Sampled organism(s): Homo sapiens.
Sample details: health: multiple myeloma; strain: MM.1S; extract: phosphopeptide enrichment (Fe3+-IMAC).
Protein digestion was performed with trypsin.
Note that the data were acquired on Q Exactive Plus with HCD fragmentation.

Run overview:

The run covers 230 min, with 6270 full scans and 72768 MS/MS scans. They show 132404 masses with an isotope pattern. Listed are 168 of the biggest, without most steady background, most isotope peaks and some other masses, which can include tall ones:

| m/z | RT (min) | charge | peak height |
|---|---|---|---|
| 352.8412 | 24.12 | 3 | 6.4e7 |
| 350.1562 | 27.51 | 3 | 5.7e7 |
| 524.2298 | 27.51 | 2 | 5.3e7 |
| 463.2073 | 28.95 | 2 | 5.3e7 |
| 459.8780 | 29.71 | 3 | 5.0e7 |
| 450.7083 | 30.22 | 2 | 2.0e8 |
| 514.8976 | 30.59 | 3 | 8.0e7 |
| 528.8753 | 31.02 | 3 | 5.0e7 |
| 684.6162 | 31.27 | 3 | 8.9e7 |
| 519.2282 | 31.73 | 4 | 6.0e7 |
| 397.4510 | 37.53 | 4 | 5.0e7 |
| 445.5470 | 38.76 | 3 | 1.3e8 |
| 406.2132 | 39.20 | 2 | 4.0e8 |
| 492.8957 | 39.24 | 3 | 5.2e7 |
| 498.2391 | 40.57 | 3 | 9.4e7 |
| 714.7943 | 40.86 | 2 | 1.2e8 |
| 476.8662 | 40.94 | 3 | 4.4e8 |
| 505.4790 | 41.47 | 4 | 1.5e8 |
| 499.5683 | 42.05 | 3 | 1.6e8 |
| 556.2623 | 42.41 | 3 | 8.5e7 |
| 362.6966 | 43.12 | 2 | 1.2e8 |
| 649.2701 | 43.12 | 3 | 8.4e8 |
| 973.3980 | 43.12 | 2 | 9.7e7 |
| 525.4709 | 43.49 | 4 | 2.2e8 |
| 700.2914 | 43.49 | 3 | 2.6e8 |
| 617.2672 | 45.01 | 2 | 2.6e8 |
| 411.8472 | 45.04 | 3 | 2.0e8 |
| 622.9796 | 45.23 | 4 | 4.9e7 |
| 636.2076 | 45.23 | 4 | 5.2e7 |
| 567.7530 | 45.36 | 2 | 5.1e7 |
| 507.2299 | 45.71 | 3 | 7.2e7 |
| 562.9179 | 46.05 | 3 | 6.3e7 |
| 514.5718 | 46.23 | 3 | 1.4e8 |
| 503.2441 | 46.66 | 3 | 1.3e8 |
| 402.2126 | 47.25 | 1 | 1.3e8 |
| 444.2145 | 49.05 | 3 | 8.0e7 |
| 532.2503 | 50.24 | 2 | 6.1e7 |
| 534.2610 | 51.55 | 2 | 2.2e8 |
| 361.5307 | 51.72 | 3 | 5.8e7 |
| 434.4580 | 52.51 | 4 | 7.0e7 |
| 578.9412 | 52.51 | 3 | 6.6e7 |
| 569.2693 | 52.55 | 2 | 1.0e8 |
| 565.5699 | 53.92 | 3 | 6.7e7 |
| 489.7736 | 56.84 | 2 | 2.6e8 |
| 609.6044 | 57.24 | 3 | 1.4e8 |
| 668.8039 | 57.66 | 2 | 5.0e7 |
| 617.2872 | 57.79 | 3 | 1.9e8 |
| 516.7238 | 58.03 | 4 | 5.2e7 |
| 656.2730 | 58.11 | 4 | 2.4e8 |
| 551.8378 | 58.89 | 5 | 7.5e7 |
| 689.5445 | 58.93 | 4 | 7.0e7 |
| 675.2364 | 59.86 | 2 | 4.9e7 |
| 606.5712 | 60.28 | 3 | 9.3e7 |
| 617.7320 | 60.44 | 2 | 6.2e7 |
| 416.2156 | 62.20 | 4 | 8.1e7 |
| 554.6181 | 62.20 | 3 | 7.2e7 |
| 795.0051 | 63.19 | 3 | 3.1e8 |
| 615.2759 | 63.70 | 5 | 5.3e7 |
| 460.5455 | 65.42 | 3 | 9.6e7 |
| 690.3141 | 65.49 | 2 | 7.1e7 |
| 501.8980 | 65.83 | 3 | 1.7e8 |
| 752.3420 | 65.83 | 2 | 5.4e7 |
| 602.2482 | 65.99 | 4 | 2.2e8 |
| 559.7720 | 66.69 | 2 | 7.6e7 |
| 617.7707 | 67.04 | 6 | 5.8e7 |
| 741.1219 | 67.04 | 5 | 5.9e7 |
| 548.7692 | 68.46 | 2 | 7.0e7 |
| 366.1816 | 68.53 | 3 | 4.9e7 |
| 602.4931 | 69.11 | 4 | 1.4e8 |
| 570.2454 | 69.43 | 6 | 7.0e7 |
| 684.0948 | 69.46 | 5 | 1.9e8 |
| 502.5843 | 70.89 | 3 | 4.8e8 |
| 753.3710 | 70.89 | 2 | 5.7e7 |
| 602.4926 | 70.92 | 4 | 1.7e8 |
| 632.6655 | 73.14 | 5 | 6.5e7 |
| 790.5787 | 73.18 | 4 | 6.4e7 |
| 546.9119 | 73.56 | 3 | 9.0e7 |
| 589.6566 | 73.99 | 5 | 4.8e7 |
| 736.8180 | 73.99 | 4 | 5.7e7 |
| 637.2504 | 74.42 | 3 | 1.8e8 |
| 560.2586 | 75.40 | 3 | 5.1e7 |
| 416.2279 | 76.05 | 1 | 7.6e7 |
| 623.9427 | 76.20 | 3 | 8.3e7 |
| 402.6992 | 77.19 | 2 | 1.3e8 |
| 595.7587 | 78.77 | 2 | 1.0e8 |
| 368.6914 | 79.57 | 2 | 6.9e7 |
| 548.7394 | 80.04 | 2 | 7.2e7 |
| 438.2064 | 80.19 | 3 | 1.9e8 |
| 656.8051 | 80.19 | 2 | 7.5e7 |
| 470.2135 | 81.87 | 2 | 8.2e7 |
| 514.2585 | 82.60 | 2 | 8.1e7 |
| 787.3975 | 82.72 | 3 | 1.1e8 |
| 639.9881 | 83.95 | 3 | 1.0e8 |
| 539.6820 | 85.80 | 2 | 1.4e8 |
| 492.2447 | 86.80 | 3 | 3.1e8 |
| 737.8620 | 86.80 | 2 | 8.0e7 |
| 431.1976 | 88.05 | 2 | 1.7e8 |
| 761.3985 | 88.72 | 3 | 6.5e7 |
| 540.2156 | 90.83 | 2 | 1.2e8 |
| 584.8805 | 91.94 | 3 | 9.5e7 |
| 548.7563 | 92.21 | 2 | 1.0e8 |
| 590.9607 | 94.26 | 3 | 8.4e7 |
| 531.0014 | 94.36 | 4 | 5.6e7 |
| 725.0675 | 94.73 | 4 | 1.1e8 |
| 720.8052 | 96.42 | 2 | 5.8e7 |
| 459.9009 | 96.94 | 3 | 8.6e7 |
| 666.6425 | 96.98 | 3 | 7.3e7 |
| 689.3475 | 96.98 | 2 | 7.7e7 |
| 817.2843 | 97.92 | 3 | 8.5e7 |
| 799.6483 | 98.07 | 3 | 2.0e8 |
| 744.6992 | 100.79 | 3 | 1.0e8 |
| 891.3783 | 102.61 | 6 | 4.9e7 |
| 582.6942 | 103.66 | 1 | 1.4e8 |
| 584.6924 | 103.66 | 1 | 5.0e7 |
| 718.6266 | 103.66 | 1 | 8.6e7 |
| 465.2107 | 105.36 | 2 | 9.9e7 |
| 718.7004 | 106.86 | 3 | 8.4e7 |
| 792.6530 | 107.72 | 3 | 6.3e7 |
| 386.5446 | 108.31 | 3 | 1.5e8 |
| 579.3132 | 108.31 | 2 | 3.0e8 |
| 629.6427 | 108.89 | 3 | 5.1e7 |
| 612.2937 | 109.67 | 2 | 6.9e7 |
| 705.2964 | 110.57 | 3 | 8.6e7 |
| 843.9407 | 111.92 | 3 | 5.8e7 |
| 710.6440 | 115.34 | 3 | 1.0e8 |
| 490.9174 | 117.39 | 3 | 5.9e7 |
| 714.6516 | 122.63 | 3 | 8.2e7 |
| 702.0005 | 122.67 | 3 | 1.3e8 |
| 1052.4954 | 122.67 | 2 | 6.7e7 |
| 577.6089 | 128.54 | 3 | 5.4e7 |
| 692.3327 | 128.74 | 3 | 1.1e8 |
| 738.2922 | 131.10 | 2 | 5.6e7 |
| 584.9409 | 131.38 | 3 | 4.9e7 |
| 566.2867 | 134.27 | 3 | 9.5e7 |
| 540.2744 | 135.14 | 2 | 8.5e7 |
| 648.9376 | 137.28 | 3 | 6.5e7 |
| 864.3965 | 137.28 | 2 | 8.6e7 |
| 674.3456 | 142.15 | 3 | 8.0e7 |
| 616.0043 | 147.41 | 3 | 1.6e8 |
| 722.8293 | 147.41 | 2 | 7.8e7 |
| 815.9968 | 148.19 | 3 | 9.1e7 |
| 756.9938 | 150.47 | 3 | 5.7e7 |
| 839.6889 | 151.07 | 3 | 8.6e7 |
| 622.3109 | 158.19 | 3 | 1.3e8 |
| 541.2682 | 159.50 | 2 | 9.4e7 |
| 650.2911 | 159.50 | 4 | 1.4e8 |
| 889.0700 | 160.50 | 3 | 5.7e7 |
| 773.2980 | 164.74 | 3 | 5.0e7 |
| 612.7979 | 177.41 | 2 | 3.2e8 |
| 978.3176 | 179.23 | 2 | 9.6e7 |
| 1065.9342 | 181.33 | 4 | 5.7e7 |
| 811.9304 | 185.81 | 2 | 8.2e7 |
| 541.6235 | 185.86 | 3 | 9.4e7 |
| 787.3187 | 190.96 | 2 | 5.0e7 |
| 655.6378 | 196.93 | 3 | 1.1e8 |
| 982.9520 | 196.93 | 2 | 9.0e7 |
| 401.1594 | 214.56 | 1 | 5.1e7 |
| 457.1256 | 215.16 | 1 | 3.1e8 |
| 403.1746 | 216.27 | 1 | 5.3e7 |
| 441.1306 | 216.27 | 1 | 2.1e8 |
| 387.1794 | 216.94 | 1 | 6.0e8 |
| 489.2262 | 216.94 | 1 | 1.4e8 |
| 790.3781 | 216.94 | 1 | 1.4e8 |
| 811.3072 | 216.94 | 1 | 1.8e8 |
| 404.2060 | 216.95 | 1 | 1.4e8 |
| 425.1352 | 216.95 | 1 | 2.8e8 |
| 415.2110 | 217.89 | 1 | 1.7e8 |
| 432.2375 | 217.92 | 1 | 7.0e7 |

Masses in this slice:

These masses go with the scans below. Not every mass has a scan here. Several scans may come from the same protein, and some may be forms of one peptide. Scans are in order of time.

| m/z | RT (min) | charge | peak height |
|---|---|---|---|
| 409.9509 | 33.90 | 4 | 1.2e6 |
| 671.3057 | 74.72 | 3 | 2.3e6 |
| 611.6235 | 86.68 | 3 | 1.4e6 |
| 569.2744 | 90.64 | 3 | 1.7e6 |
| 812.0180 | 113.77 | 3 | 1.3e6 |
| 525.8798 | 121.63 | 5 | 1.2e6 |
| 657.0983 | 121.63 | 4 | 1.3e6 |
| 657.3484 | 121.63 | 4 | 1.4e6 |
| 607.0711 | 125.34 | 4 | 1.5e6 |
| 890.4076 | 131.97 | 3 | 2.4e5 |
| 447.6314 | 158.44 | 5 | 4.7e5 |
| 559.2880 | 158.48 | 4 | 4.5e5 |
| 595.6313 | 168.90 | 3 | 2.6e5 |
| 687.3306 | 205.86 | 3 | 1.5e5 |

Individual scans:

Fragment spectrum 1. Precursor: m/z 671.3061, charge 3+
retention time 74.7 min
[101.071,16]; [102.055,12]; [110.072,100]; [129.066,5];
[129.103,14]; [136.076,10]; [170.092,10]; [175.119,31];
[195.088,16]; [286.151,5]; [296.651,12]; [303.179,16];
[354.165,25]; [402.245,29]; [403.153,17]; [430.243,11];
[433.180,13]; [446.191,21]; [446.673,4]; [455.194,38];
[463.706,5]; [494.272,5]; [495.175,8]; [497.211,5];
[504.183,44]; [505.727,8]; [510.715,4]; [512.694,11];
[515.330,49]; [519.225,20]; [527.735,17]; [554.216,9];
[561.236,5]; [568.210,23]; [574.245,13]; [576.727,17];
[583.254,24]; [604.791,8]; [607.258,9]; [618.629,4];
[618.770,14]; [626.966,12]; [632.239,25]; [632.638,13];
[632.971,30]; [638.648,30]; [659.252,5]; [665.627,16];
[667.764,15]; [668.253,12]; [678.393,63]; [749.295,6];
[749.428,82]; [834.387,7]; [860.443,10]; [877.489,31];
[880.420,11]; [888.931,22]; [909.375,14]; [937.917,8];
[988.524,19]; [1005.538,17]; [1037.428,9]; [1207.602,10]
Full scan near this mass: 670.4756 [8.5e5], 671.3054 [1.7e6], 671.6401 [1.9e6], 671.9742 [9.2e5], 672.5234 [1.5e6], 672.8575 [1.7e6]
Fragment annotation: 175.12 is y1 +R, 303.18 is y2 +Q, 402.25 is y3 +V, 515.33 is y4 +L, 678.39 is y5 +Y, 749.43 is y6 +A, 877.49 is y7 +Q, 1005.54 is y8 +Q, 1207.60 is y10 +SD, 937.92 is y16++, 195.09 is b2 +HG, 403.15 is b7++, 446.67 is b8++ +S, 504.18 is b9++ +D, 568.21 is b10++ +Q, 632.24 is b11++ +Q, 667.76 is b12++ +A, 749.30 is b13++ +Y, 286.15 is y2-NH3, 988.52 is y8-NH3, 888.93 is y16-H3PO4++, 296.65 is b6-H3PO4++, 354.17 is b7-H3PO4++, 909.38 is b9-H3PO4, 455.19 is b9-H3PO4++, 495.18 is b9-H2O++, 1037.43 is b10-H3PO4, 519.23 is b10-H3PO4++, 583.25 is b11-H3PO4++, 618.77 is b12-H3PO4++, 659.25 is b12-NH3++, 638.65 is p-H3PO4+++, 665.63 is p-NH3+++, 129.07 is GA internal, 101.07 is imm. Q, 110.07 is imm. H, 136.08 is imm. Y
Call: HGARTS[+79.9663]DSDQQAYLVQR (70%); else HGART[+79.9663]SDSDQQAYLVQR (25%)
These differ only in where the modification sits.

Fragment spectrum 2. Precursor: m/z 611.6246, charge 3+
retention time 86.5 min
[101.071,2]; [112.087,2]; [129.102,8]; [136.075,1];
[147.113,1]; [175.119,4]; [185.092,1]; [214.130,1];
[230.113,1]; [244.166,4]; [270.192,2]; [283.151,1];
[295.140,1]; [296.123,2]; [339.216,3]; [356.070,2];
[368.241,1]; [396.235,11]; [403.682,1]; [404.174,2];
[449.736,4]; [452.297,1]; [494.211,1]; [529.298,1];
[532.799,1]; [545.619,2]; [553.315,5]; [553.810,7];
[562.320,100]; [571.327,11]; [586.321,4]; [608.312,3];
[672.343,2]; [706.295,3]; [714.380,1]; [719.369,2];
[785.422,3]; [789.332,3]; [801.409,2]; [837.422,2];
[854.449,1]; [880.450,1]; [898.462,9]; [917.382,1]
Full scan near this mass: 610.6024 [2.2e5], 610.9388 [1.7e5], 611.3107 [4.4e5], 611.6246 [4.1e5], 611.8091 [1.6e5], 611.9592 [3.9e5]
Fragment annotation: 147.11 is y1 +K, 244.17 is y2 +P, 529.30 is y5 +PST, 586.32 is y6 +G, 714.38 is y7 +Q, 801.41 is y8 +S, 898.46 is y9 +P, 449.74 is y9++, 214.13 is b2 +RG, 494.21 is b4 +S[+79.9663]L, 706.30 is b6 +PD, 404.17 is b7++ +T, 129.10 is y1-H2O, 880.45 is y9-H2O, 283.15 is b3-H3PO4, 396.24 is b4-H3PO4, 608.31 is b6-H3PO4, 789.33 is b7-H2O, 837.42 is b8-H3PO4, 917.38 is b8-H2O, 101.07 is imm. Q, 112.09 is imm. R-NH3
Call: RGS[+79.9663]LPDTQPSQGPSTPK (99%)

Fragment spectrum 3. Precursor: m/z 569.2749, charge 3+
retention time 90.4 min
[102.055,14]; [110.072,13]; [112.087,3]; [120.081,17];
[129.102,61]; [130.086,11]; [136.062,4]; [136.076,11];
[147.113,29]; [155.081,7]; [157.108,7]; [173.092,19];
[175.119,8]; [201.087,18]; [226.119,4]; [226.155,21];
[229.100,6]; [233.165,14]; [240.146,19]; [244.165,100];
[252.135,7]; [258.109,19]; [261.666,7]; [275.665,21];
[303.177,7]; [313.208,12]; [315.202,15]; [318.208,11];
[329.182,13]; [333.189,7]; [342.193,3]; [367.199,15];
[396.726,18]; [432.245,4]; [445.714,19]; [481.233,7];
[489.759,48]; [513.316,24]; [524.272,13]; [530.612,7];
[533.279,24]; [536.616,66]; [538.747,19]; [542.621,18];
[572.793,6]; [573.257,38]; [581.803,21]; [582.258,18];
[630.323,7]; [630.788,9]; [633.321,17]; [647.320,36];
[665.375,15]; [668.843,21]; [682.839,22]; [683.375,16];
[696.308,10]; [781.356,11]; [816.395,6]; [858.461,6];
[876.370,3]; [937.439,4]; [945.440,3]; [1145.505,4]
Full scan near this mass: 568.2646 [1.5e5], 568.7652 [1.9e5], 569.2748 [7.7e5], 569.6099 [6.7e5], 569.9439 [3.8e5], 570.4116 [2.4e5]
Fragment annotation: 147.11 is y1 +K, 244.17 is y2 +P, 315.20 is y3 +A, 630.32 is y6 +SPM, 816.40 is y8 +AD, 945.44 is y9 +E, 313.21 is b2 +RR, 157.11 is b2++, 445.71 is b7++, 481.23 is b8++ +A, 538.75 is b9++ +D, 582.26 is b10++ +S, 630.79 is b11++ +P, 696.31 is b12++ +M, 129.10 is y1-H2O, 130.09 is y1-NH3, 226.16 is y2-H2O, 240.15 is b4-H3PO4++, 275.67 is b5-H3PO4++, 396.73 is b7-H3PO4++, 432.25 is b8-H3PO4++, 489.76 is b9-H3PO4++, 1145.51 is b10-H2O, 533.28 is b10-H3PO4++, 573.26 is b10-H2O++, 581.80 is b11-H3PO4++, 647.32 is b12-H3PO4++, 682.84 is b13-H3PO4++, 536.62 is p-H3PO4+++, 173.09 is EA-CO internal, 201.09 is EA internal, 229.10 is PM internal, 102.06 is imm. E, 112.09 is imm. R-NH3
Call: RRPS[+79.9663]ALEADSPMAPK (99%)

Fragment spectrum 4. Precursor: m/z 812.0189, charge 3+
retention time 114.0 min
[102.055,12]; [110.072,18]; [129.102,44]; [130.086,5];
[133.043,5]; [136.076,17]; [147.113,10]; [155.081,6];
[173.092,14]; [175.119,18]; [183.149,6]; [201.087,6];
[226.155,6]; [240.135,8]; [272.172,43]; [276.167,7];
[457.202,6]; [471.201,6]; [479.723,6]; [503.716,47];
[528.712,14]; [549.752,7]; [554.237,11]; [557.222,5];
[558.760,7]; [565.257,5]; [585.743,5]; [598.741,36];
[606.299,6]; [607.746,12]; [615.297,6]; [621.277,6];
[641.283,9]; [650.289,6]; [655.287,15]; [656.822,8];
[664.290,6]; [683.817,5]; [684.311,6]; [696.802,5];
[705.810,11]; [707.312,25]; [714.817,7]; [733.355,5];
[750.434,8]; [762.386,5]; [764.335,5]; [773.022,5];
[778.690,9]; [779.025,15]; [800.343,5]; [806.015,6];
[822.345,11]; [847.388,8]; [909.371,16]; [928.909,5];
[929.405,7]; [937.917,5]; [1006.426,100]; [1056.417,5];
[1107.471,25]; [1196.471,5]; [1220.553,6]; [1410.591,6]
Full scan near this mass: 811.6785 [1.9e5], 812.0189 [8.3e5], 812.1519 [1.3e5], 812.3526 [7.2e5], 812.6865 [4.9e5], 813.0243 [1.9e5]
Fragment annotation: 175.12 is y1 +R, 650.29 is y5, 707.31 is y6 +G, 822.35 is y7 +D, 909.37 is y8 +S, 1006.43 is y9 +P, 503.72 is y9++, 1107.47 is y10 +T, 554.24 is y10++, 1220.55 is y11 +L, 471.20 is b7++, 1056.42 is b8 +D, 528.71 is b8++, 557.22 is b9++ +G, 607.75 is b10++ +T, 664.29 is b11++ +L, 714.82 is b12++ +T, 479.72 is b8-H3PO4++, 1196.47 is b10-H2O, 558.76 is b10-H3PO4++, 598.74 is b10-H2O++, 615.30 is b11-H3PO4++, 655.29 is b11-H2O++, 705.81 is b12-H2O++, 806.02 is p-H2O+++, 102.06 is imm. E, 133.04 is imm. C(cam)
Call: KRS[+79.9663]SEC[+57.0215]LDGTLTPSDGQSMER (55%); else KRSS[+79.9663]EC[+57.0215]LDGTLTPSDGQSMER (45%)
These differ only in where the modification sits.

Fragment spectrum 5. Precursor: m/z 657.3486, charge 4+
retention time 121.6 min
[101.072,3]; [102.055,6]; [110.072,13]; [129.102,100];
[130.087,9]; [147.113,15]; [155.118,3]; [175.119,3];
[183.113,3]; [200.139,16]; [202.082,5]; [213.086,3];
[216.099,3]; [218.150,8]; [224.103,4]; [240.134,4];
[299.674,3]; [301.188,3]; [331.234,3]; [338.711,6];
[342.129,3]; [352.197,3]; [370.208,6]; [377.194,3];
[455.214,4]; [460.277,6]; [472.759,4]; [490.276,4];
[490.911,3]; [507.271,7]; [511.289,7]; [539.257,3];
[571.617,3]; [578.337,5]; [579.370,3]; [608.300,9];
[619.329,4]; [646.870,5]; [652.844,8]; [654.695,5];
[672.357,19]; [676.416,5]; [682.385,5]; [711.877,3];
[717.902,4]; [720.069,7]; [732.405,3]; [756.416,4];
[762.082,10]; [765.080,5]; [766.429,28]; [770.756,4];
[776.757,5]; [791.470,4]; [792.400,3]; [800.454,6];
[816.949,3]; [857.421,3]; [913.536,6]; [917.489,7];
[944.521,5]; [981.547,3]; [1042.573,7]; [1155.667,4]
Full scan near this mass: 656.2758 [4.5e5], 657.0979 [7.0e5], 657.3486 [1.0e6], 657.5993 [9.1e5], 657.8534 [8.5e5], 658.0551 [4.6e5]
Fragment annotation: 147.11 is y1 +K, 218.15 is y2 +A, 331.23 is y3 +L, 460.28 is y4 +E, 672.36 is y6 +PD, 800.45 is y7 +K, 913.54 is y8 +I, 1042.57 is y9 +E, 1155.67 is y10 +L, 578.34 is y10++, 646.87 is y11++ +H, 682.39 is y12++ +A, 717.90 is y13++ +A, 766.43 is y14++ +P, 511.29 is y14+++, 816.95 is y15++ +T, 917.49 is y17++ +SN, 981.55 is y18++ +K, 654.70 is y18+++, 720.07 is y20+++ +PV, 200.14 is b2 +AK, 301.19 is b3 +T, 792.40 is b7, 490.91 is b14+++, 571.62 is b16+++ +LE, 129.10 is y1-H2O, 130.09 is y1-NH3, 183.11 is b2-NH3, 370.21 is b4-H3PO4, 539.26 is b10-NH3++, 652.84 is p-NH3++++, 202.08 is SN internal, 213.09 is PD internal, 216.10 is NT internal, 240.13 is PAA internal, 342.13 is PDE internal, 377.19 is PAAH internal, 455.21 is PDEL internal, 490.28 is PAAHL internal, 102.06 is imm. E, 110.07 is imm. H
Call: AKTS[+79.9663]PVKSNTPAAHLEIKPDELAK picked at isotope +1 (98%)

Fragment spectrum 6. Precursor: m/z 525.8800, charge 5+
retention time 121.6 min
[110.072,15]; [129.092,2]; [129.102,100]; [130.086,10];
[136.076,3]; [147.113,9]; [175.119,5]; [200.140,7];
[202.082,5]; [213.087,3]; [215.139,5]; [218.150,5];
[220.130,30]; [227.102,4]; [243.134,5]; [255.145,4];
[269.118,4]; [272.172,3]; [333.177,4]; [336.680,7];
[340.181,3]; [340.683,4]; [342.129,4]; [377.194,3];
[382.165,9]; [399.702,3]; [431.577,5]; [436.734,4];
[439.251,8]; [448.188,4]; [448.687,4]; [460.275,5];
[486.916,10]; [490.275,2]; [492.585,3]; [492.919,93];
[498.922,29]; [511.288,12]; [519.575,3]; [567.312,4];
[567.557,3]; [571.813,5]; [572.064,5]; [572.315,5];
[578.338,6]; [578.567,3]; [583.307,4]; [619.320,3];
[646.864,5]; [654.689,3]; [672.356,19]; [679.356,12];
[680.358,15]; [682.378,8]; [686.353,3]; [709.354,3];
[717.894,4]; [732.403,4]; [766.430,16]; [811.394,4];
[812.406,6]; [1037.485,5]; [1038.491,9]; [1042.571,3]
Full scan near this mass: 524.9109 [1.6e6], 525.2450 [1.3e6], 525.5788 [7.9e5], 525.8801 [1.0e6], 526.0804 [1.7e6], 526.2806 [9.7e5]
Fragment annotation: 147.11 is y1 +K, 218.15 is y2 +A, 460.28 is y4 +EL, 672.36 is y6 +PD, 336.68 is y6++, 1042.57 is y9 +EIK, 578.34 is y10++ +L, 646.86 is y11++ +H, 431.58 is y11+++, 682.38 is y12++ +A, 717.89 is y13++ +A, 766.43 is y14++ +P, 511.29 is y14+++, 200.14 is b2 +AK, 129.10 is y1-H2O, 130.09 is y1-NH3, 567.31 is b6-NH3, 342.13 is PDE internal, 377.19 is PAAH internal, 490.28 is PAAHL internal, 619.32 is PAAHLE internal, 110.07 is imm. H
Call: AKTSPVKSNT[+79.9663]PAAHLEIKPDELAK (45%); else AKTS[+79.9663]PVKSNTPAAHLEIKPDELAK (25%); else AKTSPVKS[+79.9663]NTPAAHLEIKPDELAK (15%)
These differ only in where the modification sits.

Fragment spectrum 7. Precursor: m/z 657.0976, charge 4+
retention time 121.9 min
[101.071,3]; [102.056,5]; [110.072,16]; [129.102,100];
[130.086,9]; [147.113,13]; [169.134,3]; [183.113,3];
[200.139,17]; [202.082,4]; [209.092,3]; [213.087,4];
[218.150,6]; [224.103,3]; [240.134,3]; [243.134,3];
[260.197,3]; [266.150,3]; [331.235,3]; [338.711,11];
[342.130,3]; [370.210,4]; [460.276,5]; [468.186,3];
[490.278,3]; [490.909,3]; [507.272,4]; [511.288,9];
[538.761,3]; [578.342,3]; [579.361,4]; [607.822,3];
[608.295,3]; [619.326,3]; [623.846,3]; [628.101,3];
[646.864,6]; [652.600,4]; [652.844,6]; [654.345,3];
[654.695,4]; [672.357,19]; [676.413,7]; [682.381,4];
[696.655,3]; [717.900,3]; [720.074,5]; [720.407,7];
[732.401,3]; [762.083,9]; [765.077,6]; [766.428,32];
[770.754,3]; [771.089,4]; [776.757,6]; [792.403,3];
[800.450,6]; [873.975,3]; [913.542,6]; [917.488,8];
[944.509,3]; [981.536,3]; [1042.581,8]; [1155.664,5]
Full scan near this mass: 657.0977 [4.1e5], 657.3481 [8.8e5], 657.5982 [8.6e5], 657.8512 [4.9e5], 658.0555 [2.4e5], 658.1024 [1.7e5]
Fragment annotation: 147.11 is y1 +K, 218.15 is y2 +A, 331.24 is y3 +L, 460.28 is y4 +E, 672.36 is y6 +PD, 800.45 is y7 +K, 913.54 is y8 +I, 1042.58 is y9 +E, 1155.66 is y10 +L, 646.86 is y11++ +H, 682.38 is y12++ +A, 717.90 is y13++ +A, 766.43 is y14++ +P, 511.29 is y14+++, 873.98 is y16++ +NT, 917.49 is y17++ +S, 981.54 is y18++ +K, 654.70 is y18+++, 720.07 is y20+++ +PV, 200.14 is b2 +AK, 468.19 is b4 +TS[+79.9663], 792.40 is b7 +PVK, 490.91 is b14+++, 129.10 is y1-H2O, 130.09 is y1-NH3, 654.35 is y6-H2O, 183.11 is b2-NH3, 370.21 is b4-H3PO4, 538.76 is b10-H2O++, 652.60 is p-H2O++++, 652.84 is p-NH3++++, 202.08 is SN internal, 213.09 is PD internal, 240.13 is PAA internal, 243.13 is LE internal, 342.13 is PDE internal, 490.28 is PAAHL internal, 102.06 is imm. E, 110.07 is imm. H, 720.41 is y20+++ 13C
Call: AKTS[+79.9663]PVKSNTPAAHLEIKPDELAK (85%); else AKT[+79.9663]SPVKSNTPAAHLEIKPDELAK (15%)
These differ only in where the modification sits.

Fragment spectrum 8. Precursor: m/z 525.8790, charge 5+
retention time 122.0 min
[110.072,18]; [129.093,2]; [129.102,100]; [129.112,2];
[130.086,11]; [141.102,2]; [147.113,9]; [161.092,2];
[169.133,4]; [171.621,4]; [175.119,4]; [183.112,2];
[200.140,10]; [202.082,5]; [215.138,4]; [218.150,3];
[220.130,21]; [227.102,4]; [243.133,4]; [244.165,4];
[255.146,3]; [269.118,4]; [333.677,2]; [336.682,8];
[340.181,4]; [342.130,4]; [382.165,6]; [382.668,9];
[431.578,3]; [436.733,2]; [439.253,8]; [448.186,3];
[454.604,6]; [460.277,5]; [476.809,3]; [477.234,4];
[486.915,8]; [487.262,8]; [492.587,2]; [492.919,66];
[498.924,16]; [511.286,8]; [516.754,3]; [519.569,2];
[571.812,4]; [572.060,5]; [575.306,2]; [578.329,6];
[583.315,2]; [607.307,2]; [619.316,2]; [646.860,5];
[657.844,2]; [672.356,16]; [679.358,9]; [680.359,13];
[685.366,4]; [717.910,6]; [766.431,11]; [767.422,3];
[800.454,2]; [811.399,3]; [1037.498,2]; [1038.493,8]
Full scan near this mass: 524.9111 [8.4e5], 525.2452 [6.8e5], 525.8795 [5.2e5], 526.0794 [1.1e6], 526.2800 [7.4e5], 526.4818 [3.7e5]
Fragment annotation: 147.11 is y1 +K, 218.15 is y2 +A, 460.28 is y4 +EL, 575.31 is y5 +D, 672.36 is y6 +P, 336.68 is y6++, 800.45 is y7 +K, 578.33 is y10++ +LEI, 646.86 is y11++ +H, 431.58 is y11+++, 717.91 is y13++ +AA, 766.43 is y14++ +P, 511.29 is y14+++, 200.14 is b2 +AK, 129.10 is y1-H2O, 130.09 is y1-NH3, 183.11 is b2-NH3, 342.13 is PDE internal, 619.32 is PAAHLE internal, 110.07 is imm. H
Call: AKTS[+79.9663]PVKSNTPAAHLEIKPDELAK (40%); else AKTSPVKSNT[+79.9663]PAAHLEIKPDELAK (35%); else AKTSPVKS[+79.9663]NTPAAHLEIKPDELAK (10%); else AKT[+79.9663]SPVKSNTPAAHLEIKPDELAK (5%)
These differ only in where the modification sits.

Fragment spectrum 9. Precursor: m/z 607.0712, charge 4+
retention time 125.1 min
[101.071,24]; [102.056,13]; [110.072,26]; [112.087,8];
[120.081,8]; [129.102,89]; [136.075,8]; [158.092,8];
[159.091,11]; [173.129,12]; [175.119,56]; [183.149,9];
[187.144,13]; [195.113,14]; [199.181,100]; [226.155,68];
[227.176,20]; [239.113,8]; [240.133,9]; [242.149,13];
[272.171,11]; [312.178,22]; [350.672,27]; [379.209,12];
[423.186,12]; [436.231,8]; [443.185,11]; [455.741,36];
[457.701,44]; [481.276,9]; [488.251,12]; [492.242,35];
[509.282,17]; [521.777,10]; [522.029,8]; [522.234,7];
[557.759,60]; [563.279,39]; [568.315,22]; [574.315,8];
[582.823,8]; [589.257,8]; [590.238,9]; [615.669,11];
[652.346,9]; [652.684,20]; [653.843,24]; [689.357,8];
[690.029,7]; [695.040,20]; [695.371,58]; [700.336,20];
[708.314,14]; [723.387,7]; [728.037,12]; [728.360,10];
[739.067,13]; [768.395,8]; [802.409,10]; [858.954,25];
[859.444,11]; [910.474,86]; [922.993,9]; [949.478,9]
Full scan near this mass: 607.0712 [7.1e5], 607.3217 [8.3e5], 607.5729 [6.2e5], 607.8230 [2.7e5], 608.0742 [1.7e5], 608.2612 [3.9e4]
Fragment annotation: 175.12 is y1 +R, 563.28 is y5, 700.34 is y6 +H, 350.67 is y6++, 910.47 is y8 +PI, 455.74 is y8++, 568.32 is y10++ +PK, 379.21 is y10+++, 653.84 is y12++ +GN, 436.23 is y12+++, 227.18 is b2 +LL, 158.09 is y1-NH3, 488.25 is y4-H2O, 802.41 is y15-H3PO4++, 858.95 is y16-H3PO4++, 922.99 is b16-H2O++, 199.18 is a2, 226.16 is PK internal, 242.15 is LQ internal, 101.07 is imm. Q, 102.06 is imm. E, 110.07 is imm. H, 112.09 is imm. R-NH3
Call: LLQQKLS[+79.9663]LDGNPKPIHGTTER (90%)

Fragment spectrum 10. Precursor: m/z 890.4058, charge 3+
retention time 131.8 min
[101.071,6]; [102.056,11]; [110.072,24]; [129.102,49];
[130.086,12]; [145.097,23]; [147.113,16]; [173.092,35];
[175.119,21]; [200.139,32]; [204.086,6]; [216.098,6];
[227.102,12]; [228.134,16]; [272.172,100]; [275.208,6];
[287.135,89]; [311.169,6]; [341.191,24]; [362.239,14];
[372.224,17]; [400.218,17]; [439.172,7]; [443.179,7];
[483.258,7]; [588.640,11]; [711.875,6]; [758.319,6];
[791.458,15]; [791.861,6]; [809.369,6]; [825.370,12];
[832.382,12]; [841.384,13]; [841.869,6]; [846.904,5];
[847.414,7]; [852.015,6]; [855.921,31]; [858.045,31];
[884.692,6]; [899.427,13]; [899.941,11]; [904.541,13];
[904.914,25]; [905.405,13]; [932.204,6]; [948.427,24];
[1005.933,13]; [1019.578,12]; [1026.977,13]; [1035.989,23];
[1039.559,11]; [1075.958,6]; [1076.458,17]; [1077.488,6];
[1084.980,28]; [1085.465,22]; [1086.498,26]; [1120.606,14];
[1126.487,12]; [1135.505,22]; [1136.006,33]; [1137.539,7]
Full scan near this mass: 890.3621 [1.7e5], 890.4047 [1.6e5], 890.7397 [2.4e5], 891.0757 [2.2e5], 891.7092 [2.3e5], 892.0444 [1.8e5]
Fragment annotation: 175.12 is y1 +R, 272.17 is y2 +P, 439.17 is y3 +S[+79.9663], 809.37 is y6 +QNK, 1137.54 is y9 +SLQ, 791.86 is y14++, 904.91 is y16++ +PE, 948.43 is y17++ +S, 1005.93 is y18++ +D, 1084.98 is y20++ +GT, 1135.51 is y21++ +T, 173.09 is b2 +TA, 287.14 is b3 +N, 400.22 is b4 +L, 341.19 is y3-H3PO4, 1039.56 is y9-H3PO4, 855.92 is y16-H3PO4++, 899.43 is y17-H3PO4++, 1035.99 is y20-H3PO4++, 1075.96 is y20-H2O++, 1076.46 is y20-NH3++, 1086.50 is y21-H3PO4++, 1126.49 is y21-H2O++, 483.26 is b5-H2O, 145.10 is a2, 372.22 is a4, 200.14 is NL-CO internal, 227.10 is PE internal, 228.13 is NL internal, 443.18 is PETD internal, 101.07 is imm. Q, 102.06 is imm. E, 1136.01 is y21++ 13C
Call: TANLTGTDSPETDASASLQQNKS[+79.9663]PR (99%)

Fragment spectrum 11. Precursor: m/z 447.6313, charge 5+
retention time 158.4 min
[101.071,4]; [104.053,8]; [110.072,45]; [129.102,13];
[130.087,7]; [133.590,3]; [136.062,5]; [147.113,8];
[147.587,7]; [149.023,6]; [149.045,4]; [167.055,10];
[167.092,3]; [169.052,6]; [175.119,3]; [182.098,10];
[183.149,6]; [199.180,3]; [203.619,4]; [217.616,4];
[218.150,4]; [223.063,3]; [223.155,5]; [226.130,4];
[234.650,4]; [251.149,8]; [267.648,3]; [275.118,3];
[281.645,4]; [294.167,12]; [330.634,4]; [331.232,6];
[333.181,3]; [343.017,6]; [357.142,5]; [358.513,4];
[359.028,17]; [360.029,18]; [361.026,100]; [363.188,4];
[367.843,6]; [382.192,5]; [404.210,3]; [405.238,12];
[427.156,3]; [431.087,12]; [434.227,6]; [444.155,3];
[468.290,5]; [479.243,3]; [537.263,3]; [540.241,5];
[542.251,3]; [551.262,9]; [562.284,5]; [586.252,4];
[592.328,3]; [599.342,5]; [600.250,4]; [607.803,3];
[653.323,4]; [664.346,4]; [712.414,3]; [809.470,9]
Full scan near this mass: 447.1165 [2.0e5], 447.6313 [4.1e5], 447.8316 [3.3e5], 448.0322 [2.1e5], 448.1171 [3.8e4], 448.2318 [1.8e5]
Fragment annotation: 147.11 is y1 +K, 218.15 is y2 +A, 331.23 is y3 +L, 468.29 is y4 +H, 234.65 is y4++, 712.41 is y6 +LM, 809.47 is y7 +P, 405.24 is y7++, 294.17 is b2 +RH, 147.59 is b2++, 330.63 is b5++ +S[+79.9663]AQ, 600.25 is b10++, 129.10 is y1-H2O, 130.09 is y1-NH3, 363.19 is b3-H3PO4, 182.10 is b3-H3PO4++, 434.23 is b4-H3PO4, 217.62 is b4-H3PO4++, 562.28 is b5-H3PO4, 281.65 is b5-H3PO4++, 551.26 is b10-H3PO4++, 607.80 is b11-H3PO4++, 664.35 is b12-H3PO4++, 382.19 is LMH internal, 427.16 is SSDH internal, 479.24 is PLMH internal, 592.33 is PLMHL internal, 101.07 is imm. Q, 104.05 is imm. M, 110.07 is imm. H
Call: RHS[+79.9663]AQLSSDHIIPLMHLAK (99%)

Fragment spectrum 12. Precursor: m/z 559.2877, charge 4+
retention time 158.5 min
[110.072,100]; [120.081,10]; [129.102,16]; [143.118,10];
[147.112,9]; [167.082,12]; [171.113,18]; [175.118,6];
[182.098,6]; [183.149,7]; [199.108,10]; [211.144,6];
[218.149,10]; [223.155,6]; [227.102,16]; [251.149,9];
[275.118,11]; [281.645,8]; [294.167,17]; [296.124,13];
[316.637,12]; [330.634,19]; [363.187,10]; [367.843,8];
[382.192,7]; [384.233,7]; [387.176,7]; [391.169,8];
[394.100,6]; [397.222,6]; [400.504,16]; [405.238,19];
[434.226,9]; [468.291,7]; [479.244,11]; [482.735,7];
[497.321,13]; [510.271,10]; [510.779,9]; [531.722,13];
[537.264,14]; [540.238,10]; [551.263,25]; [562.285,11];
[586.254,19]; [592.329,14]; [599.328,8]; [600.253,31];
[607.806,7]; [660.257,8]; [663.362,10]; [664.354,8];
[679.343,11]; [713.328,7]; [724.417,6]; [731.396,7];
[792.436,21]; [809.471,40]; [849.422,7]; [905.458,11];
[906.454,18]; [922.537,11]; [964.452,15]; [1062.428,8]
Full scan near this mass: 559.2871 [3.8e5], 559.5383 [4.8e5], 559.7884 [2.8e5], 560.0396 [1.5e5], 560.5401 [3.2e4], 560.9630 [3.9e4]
Same neutral mass as scan 11, in a different charge state and at about the same time. The peaks in common include scan 11's b2, b5++, b10++, y1, y2, y4, y7 and y7++.
Fragment annotation: 147.11 is y1 +K, 218.15 is y2 +A, 468.29 is y4 +HL, 599.33 is y5 +M, 809.47 is y7 +PL, 405.24 is y7++, 922.54 is y8 +I, 731.40 is y13++, 294.17 is b2 +RH, 660.26 is b5 +S[+79.9663]AQ, 330.63 is b5++, 387.18 is b6++ +L, 1062.43 is b9 +SSD, 531.72 is b9++, 600.25 is b10++ +H, 400.50 is b10+++, 713.33 is b12++ +II, 129.10 is y1-H2O, 792.44 is y7-NH3, 363.19 is b3-H3PO4, 182.10 is b3-H3PO4++, 434.23 is b4-H3PO4, 562.29 is b5-H3PO4, 281.65 is b5-H3PO4++, 849.42 is b8-H3PO4, 964.45 is b9-H3PO4, 482.74 is b9-H3PO4++, 551.26 is b10-H3PO4++, 607.81 is b11-H3PO4++, 664.35 is b12-H3PO4++, 183.15 is IP-CO internal, 211.14 is IP internal, 223.16 is HI-CO internal, 251.15 is HI internal, 382.19 is LMH internal, 479.24 is PLMH internal, 592.33 is PLMHL internal, 663.36 is PLMHLA internal, 110.07 is imm. H
Call: RHS[+79.9663]AQLSSDHIIPLMHLAK (99%)

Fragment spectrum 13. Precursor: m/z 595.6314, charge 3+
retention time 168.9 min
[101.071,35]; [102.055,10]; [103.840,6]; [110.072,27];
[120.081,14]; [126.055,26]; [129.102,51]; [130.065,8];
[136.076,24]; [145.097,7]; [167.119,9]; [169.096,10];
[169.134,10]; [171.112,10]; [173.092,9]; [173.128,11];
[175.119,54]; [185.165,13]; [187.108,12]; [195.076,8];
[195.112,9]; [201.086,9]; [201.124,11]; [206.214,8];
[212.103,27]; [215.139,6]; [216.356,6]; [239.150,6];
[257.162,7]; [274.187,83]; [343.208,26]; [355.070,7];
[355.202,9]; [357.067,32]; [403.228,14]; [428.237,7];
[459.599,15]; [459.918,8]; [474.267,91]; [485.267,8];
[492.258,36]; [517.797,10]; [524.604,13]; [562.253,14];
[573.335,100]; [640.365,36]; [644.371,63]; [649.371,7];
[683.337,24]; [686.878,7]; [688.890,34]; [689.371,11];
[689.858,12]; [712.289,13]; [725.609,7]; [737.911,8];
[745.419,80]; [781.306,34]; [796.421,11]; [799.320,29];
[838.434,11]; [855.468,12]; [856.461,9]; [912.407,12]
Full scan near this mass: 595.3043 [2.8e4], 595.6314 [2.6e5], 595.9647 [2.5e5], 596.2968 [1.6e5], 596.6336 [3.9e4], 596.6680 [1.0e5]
Fragment annotation: 175.12 is y1 +R, 274.19 is y2 +V, 403.23 is y3 +E, 474.27 is y4 +A, 573.34 is y5 +V, 644.37 is y6 +A, 745.42 is y7 +T, 712.29 is b6, 799.32 is b7 +S, 912.41 is b8 +L, 257.16 is y2-NH3, 855.47 is y8-H2O, 428.24 is y8-H2O++, 485.27 is b5-H3PO4, 781.31 is b7-H2O, 562.25 is b10-H2O++, 145.10 is TA-CO internal, 171.11 is AV internal, 173.09 is TA internal, 173.13 is SL-CO internal, 201.09 is AE internal, 201.12 is SL internal, 101.07 is imm. Q, 102.06 is imm. E
Call: KSSS[+79.9663]LESLQTAVAEVR (40%); else KSS[+79.9663]SLESLQTAVAEVR (30%); else KS[+79.9663]SSLESLQTAVAEVR (25%)
These differ only in where the modification sits.

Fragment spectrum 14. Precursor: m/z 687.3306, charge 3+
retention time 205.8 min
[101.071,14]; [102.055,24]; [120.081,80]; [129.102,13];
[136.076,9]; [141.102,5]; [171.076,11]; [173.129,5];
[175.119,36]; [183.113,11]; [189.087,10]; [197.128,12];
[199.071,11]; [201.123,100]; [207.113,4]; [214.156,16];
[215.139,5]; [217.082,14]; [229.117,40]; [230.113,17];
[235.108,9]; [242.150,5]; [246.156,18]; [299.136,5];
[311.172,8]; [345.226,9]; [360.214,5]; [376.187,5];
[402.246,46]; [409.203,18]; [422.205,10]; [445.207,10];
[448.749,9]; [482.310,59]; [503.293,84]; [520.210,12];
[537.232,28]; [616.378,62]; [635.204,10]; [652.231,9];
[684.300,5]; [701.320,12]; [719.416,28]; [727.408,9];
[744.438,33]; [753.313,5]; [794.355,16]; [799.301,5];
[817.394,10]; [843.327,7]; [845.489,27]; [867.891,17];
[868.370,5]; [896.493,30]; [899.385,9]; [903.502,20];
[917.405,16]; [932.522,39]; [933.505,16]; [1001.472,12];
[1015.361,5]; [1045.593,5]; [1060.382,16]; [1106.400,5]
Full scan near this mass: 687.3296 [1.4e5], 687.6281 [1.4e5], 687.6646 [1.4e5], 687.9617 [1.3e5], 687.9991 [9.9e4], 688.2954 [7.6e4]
Fragment annotation: 175.12 is y1 +R, 246.16 is y2 +A, 345.23 is y3 +V, 402.25 is y4 +G, 503.29 is y5 +T, 616.38 is y6 +L, 744.44 is y7 +Q, 845.49 is y8 +T, 932.52 is y9 +S, 1045.59 is y10 +L, 242.15 is b2 +QI, 652.23 is b5 +S[+79.9663]QD, 799.30 is b6 +F, 727.41 is y7-NH3, 311.17 is b3-H3PO4, 635.20 is b5-NH3, 701.32 is b6-H3PO4, 917.41 is b8-H3PO4, 101.07 is a1, 214.16 is a2, 171.08 is ST-H2O internal, 173.13 is LS-CO internal, 183.11 is LS-H2O internal, 189.09 is ST internal, 197.13 is LT-H2O internal, 199.07 is SE-H2O internal, 201.12 is LS internal, 207.11 is FS-CO internal, 215.14 is LT internal, 217.08 is SE internal, 230.11 is TQ internal, 235.11 is FS internal, 102.06 is imm. E, 120.08 is imm. F
Call: QIS[+79.9663]QDFSELSTQLTGVAR (98%)

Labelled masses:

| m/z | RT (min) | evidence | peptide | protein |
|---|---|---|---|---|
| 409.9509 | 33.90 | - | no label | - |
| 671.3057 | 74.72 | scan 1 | HGARTS[+79.9663]DSDQQAYLVQR (site uncertain) | OPTN |
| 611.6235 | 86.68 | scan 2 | RGS[+79.9663]LPDTQPSQGPSTPK | KIF18B |
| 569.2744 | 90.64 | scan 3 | RRPS[+79.9663]ALEADSPMAPK | KIF18B |
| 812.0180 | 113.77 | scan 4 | KRS[+79.9663]SEC[+57.0215]LDGTLTPSDGQSMER (site uncertain) | MON1A |
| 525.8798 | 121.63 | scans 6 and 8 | AKTSPVKSNT[+79.9663]PAAHLEIKPDELAK (site uncertain) | SPATS2L |
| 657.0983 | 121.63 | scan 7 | AKTS[+79.9663]PVKSNTPAAHLEIKPDELAK (site uncertain) | SPATS2L |
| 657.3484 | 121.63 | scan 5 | AKTS[+79.9663]PVKSNTPAAHLEIKPDELAK picked at isotope +1 | SPATS2L |
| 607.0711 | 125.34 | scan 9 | LLQQKLS[+79.9663]LDGNPKPIHGTTER | SPATS2L |
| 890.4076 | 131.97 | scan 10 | TANLTGTDSPETDASASLQQNKS[+79.9663]PR | PARD3B |
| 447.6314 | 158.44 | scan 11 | RHS[+79.9663]AQLSSDHIIPLMHLAK | ZNF106 |
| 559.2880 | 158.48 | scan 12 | RHS[+79.9663]AQLSSDHIIPLMHLAK | ZNF106 |
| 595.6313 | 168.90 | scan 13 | KSSS[+79.9663]LESLQTAVAEVR (site uncertain) | PARD3B |
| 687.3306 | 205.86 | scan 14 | QIS[+79.9663]QDFSELSTQLTGVAR | MON1A |

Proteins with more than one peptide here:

- Scans 2 and 3: 2 peptides of Kinesin-like protein KIF18B (KIF18B, Q86Y91). These scans cover residues 630-644 and 660-676 of its 852 residues.
- Scans 4 and 14: 2 peptides of Vacuolar fusion protein MON1 homolog A (MON1A, Q86VX9). These scans cover residues 105-125 and 186-203 of its 652 residues.
- Scans 5, 6, 7, 8 and 9: 2 peptides of SPATS2-like protein (SPATS2L, Q9NUQ6). These scans cover residues 153-173 and 192-215 of its 558 residues.
- Scans 10 and 13: 2 peptides of Partitioning defective 3 homolog B (PARD3B, Q8TEW8). These scans cover residues 330-354 and 743-758 of its 1205 residues.